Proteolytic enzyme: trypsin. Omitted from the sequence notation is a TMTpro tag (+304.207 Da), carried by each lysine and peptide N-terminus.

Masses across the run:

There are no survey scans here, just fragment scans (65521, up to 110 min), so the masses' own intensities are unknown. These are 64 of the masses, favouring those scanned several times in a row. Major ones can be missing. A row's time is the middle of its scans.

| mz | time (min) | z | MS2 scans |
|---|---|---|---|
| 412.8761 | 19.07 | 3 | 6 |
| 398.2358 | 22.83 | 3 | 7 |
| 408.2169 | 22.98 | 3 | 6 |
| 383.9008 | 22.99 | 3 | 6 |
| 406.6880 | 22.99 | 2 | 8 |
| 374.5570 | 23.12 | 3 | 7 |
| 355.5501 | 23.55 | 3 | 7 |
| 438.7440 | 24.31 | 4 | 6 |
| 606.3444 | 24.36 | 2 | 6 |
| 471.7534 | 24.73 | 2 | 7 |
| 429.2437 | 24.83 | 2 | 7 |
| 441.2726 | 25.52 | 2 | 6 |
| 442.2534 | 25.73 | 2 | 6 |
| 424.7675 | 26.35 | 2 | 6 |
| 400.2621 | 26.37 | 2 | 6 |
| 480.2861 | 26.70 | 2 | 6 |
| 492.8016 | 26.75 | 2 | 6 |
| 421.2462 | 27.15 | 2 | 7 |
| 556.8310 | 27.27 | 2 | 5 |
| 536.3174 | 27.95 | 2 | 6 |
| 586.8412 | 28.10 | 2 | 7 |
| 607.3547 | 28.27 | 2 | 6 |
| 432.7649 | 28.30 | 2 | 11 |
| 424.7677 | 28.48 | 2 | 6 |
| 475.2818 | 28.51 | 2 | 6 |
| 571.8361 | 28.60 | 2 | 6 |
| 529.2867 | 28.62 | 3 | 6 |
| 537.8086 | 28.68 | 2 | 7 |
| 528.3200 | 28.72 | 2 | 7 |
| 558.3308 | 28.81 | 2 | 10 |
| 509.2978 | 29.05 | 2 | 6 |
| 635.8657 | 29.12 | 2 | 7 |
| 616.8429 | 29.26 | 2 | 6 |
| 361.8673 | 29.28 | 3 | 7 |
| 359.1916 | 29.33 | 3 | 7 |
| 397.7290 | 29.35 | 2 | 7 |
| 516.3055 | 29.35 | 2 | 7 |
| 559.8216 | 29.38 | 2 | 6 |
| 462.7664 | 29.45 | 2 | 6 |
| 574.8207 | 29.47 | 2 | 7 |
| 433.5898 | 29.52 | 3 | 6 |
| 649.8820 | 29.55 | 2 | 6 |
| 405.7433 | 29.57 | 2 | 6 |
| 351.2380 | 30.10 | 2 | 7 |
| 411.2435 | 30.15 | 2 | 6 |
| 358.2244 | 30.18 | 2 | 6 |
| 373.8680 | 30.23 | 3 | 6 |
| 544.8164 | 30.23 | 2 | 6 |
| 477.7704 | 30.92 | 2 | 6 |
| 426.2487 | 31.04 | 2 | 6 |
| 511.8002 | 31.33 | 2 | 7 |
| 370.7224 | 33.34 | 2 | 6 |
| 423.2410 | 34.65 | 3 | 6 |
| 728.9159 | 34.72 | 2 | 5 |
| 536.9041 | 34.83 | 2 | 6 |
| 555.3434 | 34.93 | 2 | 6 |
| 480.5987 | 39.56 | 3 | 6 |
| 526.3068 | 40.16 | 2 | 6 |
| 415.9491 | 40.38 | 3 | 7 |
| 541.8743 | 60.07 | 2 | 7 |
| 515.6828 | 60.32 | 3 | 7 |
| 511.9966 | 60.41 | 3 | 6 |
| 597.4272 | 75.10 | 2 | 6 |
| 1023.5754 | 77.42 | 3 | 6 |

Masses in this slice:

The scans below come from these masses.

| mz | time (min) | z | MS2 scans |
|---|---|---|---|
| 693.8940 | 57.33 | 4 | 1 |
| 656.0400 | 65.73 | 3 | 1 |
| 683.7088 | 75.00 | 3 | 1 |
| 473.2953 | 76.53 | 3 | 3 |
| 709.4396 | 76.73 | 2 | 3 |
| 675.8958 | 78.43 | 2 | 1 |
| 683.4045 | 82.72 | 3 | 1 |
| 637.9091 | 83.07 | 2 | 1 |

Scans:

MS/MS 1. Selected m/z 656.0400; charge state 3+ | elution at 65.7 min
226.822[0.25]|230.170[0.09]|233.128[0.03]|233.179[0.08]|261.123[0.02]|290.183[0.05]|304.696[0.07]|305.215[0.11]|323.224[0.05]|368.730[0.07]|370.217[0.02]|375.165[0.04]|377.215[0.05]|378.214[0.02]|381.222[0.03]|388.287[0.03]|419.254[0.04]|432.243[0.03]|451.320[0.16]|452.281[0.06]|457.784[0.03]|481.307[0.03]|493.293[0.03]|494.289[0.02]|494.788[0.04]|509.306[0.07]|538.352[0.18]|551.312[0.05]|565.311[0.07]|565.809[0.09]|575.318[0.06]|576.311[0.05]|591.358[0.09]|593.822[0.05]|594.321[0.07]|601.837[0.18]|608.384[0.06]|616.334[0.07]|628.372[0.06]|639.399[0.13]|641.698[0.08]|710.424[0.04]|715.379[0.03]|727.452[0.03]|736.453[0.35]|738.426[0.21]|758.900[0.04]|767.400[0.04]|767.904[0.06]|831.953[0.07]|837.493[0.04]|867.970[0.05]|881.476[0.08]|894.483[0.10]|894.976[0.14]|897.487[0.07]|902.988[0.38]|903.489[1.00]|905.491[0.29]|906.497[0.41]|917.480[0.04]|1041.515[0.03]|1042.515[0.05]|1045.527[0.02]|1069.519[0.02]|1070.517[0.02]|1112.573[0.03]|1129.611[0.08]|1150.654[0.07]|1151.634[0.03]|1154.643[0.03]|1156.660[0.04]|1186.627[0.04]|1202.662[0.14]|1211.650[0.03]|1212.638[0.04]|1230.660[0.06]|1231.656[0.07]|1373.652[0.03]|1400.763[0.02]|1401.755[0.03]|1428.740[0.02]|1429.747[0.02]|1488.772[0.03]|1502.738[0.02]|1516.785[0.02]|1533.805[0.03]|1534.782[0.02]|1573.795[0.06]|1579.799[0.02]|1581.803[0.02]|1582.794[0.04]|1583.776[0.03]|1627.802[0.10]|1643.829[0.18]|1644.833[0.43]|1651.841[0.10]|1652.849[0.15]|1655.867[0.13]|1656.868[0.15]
Possible sequences:
- FRFPYNTPTSK (confidence 0.99)
Assignments:
304.696 → b2++
305.215 → cleaved tag
368.730 → y4++
375.165 → internal PYN
419.254 → y5++
451.320 → y1+
452.281 → b1+
538.352 → y2+
565.311 → b6++
565.809 → b6++ isotope
591.358 → b2-NH3+
608.384 → b2+
639.399 → y3+
727.452 → a3+
736.453 → y4+
738.426 → b3-NH3+
837.493 → y5+
1129.611 → b6+
1202.662 → a7+
1211.650 → y8+
1212.638 → b7-H2O+
1230.660 → b7+
1231.656 → b7+ isotope

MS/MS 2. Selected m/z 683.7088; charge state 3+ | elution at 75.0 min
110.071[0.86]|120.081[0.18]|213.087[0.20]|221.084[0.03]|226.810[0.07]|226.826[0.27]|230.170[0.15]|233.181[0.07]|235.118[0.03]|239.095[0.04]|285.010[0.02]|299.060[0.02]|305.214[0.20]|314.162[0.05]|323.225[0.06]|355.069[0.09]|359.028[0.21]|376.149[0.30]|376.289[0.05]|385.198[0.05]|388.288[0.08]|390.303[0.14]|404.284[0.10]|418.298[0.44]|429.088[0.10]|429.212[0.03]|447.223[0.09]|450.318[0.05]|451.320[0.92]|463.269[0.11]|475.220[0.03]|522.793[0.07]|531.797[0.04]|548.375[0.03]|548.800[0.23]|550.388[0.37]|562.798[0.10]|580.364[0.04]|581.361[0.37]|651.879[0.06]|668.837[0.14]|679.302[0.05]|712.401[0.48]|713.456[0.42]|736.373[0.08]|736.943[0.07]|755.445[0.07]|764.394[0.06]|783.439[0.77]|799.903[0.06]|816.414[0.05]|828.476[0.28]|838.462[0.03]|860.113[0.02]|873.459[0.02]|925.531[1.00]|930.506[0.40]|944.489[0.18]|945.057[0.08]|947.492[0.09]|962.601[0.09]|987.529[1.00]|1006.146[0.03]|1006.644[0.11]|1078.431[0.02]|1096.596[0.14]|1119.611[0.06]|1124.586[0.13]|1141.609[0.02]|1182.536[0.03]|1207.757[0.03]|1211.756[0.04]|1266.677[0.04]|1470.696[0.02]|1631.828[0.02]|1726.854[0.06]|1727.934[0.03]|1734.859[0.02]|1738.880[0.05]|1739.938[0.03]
Possible sequences:
- IYMAFGHPDYVK (confidence 0.99)
Assignments:
110.071 → imm H
120.081 → imm F
213.087 → internal PD
235.118 → internal HP
305.214 → cleaved tag
376.149 → internal PDY
390.303 → a1+
418.298 → b1+
451.320 → y1+
463.269 → y5++
475.220 → internal PDYV
522.793 → y6-H2O++
531.797 → y6++
550.388 → y2+
562.798 → b7++
581.361 → b2+
668.837 → b9++
712.401 → b3+
713.456 → y3+
755.445 → a4+
783.439 → b4+
799.903 → b11++
816.414 → y11++
828.476 → y4+
925.531 → y5+
930.506 → b5+
987.529 → b6+
1096.596 → a7+
1119.611 → y7+
1124.586 → b7+
1266.677 → y8+
1631.828 → y11+

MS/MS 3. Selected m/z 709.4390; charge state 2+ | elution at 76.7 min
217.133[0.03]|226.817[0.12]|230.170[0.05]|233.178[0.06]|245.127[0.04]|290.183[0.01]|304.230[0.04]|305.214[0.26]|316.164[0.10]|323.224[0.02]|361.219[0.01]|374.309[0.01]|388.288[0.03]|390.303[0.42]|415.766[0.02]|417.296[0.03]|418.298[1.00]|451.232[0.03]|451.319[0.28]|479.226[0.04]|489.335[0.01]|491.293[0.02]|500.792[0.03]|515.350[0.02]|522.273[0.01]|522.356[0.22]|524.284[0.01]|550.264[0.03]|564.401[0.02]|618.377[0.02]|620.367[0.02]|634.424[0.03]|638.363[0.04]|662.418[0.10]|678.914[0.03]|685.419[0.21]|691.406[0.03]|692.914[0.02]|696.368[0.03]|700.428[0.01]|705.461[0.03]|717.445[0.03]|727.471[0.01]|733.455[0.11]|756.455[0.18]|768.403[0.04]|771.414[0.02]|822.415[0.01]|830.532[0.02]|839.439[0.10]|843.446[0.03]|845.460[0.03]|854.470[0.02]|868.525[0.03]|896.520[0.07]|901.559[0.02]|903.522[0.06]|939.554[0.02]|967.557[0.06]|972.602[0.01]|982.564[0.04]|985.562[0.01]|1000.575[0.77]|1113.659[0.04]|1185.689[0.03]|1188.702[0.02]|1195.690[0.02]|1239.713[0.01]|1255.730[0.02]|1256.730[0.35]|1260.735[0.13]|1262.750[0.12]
Possible sequences:
- LPFAYAK (confidence 0.99)
Assignments:
217.133 → internal PF-CO
245.127 → internal PF
305.214 → cleaved tag
316.164 → internal PFA
390.303 → a1+
418.298 → b1+
451.319 → y1+
479.226 → internal PFAY
500.792 → y6++
515.350 → b2+
522.356 → y2+
550.264 → internal PFAYA
634.424 → a3+
662.418 → b3+
685.419 → y3+
700.428 → prec-H2O++
705.461 → a4+
733.455 → b4+
756.455 → y4+
868.525 → a5+
896.520 → b5+
903.522 → y5+
939.554 → a6+
967.557 → b6+
1000.575 → y6+

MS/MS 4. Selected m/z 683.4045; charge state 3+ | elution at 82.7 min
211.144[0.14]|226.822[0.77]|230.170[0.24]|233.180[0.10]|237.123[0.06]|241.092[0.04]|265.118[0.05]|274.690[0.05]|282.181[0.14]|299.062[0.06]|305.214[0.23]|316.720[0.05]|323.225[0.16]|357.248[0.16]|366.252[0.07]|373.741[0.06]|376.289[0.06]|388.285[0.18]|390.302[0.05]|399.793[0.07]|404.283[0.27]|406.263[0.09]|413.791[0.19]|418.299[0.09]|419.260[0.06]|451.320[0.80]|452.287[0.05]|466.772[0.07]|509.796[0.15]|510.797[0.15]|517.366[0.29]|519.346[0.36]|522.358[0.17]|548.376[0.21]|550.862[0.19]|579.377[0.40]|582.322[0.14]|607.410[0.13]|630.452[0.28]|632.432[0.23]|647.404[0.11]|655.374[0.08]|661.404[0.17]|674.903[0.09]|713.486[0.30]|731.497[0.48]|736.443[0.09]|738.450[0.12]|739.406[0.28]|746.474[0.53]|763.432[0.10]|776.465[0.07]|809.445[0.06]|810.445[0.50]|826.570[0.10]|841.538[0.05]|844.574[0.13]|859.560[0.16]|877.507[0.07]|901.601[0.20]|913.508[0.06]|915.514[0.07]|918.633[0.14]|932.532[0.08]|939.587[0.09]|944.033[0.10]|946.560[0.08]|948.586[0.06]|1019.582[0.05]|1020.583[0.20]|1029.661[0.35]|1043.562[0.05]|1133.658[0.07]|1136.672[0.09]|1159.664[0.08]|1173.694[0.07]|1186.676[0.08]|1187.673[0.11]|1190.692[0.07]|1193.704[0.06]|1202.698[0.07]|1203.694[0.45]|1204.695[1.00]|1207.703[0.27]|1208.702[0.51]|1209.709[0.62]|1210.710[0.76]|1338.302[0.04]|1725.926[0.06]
Possible sequences:
- VAIMGLGGLGHMGVK (confidence 0.90)
Assignments:
305.214 → cleaved tag
376.289 → a1+
404.283 → b1+
451.320 → y1+
466.772 → y6++
607.410 → y3+
738.450 → y4+
776.465 → b5+
932.532 → y6+
1159.664 → y9+
1173.694 → b10+

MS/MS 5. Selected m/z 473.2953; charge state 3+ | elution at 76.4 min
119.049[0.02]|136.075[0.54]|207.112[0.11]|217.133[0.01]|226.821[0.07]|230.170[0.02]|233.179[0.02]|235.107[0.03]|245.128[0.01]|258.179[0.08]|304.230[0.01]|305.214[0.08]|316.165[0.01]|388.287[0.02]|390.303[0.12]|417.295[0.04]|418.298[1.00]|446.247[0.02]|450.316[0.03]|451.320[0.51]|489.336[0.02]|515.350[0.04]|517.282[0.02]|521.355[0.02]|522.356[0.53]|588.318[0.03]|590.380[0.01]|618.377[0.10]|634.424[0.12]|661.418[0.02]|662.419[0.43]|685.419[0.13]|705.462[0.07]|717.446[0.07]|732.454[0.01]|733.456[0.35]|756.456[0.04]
The same neutral mass as scan 3, at another charge and at about the same time. Recurring here: that scan's b1+, b2+, b3+, b4+, y1+, y2+, y3+ and y4+.
Possible sequences:
- LPFAYAK (confidence 0.99)
Assignments:
136.075 → imm Y
207.112 → internal AY-CO
217.133 → internal PF-CO
235.107 → internal AY
245.128 → internal PF
305.214 → cleaved tag
316.165 → internal PFA
390.303 → a1+
418.298 → b1+
451.320 → y1+
515.350 → b2+
522.356 → y2+
634.424 → a3+
662.419 → b3+
685.419 → y3+
705.462 → a4+
733.456 → b4+
756.456 → y4+

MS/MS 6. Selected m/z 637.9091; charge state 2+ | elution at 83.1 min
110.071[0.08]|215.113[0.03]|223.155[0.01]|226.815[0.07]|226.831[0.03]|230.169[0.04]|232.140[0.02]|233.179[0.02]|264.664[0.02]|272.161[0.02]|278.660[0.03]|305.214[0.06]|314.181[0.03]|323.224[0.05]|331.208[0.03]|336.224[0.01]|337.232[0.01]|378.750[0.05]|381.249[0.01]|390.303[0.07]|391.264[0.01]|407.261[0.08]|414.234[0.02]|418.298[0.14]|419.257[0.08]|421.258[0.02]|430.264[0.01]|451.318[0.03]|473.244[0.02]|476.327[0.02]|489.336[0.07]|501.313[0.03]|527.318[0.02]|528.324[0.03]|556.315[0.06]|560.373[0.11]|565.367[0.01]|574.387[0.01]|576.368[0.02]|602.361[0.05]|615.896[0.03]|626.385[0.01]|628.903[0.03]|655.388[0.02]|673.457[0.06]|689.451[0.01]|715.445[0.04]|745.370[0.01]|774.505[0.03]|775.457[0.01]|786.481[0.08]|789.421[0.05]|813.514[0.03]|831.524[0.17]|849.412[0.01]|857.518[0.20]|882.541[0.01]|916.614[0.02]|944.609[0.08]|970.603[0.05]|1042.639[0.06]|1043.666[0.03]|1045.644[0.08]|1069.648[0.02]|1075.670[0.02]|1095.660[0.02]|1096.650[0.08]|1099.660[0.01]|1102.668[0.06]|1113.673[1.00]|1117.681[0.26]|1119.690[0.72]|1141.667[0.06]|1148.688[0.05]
Possible sequences:
- LAALTGLVGR (confidence 0.99)
Assignments:
215.113 → y2-NH3+
232.140 → y2+
272.161 → internal LTG
305.214 → cleaved tag
314.181 → y3-NH3+
331.208 → y3+
390.303 → a1+
418.298 → b1+
489.336 → b2+
501.313 → y5+
560.373 → b3+
602.361 → y6+
628.903 → prec-H2O++
673.457 → b4+
715.445 → y7+
774.505 → b5+
786.481 → y8+
813.514 → b6-H2O+
831.524 → b6+
857.518 → y9+
916.614 → a7+
944.609 → b7+
1043.666 → b8+

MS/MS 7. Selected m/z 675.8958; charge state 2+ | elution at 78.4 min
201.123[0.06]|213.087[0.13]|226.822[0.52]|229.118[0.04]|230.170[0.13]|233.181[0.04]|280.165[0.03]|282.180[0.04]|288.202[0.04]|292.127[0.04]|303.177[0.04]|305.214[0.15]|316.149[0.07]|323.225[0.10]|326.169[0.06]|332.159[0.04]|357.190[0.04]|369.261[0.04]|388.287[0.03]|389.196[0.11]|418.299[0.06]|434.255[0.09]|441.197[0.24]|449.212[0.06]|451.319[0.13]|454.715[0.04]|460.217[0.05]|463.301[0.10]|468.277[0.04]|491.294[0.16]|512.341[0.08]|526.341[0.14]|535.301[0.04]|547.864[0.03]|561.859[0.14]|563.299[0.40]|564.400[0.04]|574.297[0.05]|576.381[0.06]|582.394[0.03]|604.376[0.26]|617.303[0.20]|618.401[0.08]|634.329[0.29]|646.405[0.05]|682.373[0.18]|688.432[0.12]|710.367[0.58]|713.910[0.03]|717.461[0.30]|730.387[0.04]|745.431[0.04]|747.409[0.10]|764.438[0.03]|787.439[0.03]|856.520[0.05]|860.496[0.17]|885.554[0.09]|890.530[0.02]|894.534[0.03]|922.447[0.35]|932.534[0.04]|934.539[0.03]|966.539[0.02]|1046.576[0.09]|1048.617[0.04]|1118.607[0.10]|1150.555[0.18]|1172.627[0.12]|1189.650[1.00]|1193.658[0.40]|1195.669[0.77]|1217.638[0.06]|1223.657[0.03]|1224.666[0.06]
Possible sequences:
- WLLPAYQR (confidence 0.95)
Assignments:
303.177 → y2+
305.214 → cleaved tag
449.212 → y3-NH3+
463.301 → a1+
491.294 → b1+
576.381 → a2+
604.376 → b2+
617.303 → y5-NH3+
634.329 → y5+
717.461 → b3+
730.387 → y6-NH3+
747.409 → y6+
860.496 → y7+
885.554 → b5+
1048.617 → b6+

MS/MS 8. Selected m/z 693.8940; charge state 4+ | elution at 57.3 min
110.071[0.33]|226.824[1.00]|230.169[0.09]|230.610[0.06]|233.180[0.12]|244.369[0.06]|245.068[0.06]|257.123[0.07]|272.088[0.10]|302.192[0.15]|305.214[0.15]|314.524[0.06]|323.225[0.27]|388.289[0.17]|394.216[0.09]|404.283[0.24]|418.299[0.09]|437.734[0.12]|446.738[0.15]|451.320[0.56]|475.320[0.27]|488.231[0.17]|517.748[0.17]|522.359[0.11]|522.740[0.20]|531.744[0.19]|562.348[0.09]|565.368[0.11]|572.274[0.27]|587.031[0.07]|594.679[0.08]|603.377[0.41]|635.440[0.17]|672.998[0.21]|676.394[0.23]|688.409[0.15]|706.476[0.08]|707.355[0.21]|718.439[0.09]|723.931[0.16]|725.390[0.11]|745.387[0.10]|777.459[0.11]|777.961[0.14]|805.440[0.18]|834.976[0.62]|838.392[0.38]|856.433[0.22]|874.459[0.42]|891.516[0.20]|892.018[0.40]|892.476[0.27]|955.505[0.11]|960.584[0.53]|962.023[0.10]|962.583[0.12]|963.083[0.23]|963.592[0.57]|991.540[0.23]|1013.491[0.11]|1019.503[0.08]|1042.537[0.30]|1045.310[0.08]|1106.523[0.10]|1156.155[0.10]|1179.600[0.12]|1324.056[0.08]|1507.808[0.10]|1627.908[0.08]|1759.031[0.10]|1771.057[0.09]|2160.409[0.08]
Possible sequences:
- VAQSDSVIN[+0.9840]GLKEENQK (confidence 0.95)
Assignments:
305.214 → cleaved tag
404.283 → b1+
451.320 → y1+
475.320 → b2+
562.348 → y2-NH3+
594.679 → y10+++
603.377 → b3+
676.394 → y3-NH3+
718.439 → internal N[+0.9840]GLK
777.459 → y8++
777.961 → y8++ isotope
805.440 → b5+
834.976 → y9++
874.459 → b6-H2O+
891.516 → y10++
892.018 → y10++ isotope
892.476 → b6+
991.540 → b7+

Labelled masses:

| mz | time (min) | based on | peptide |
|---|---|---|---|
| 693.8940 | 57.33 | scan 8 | VAQSDSVIN[+0.9840]GLKEENQK |
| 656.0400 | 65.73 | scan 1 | FRFPYNTPTSK |
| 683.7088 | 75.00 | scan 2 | IYMAFGHPDYVK |
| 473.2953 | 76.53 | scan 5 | LPFAYAK |
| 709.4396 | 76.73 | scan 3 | LPFAYAK |
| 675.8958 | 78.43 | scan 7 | WLLPAYQR |
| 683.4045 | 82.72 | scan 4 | VAIMGLGGLGHMGVK |
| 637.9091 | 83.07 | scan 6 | LAALTGLVGR |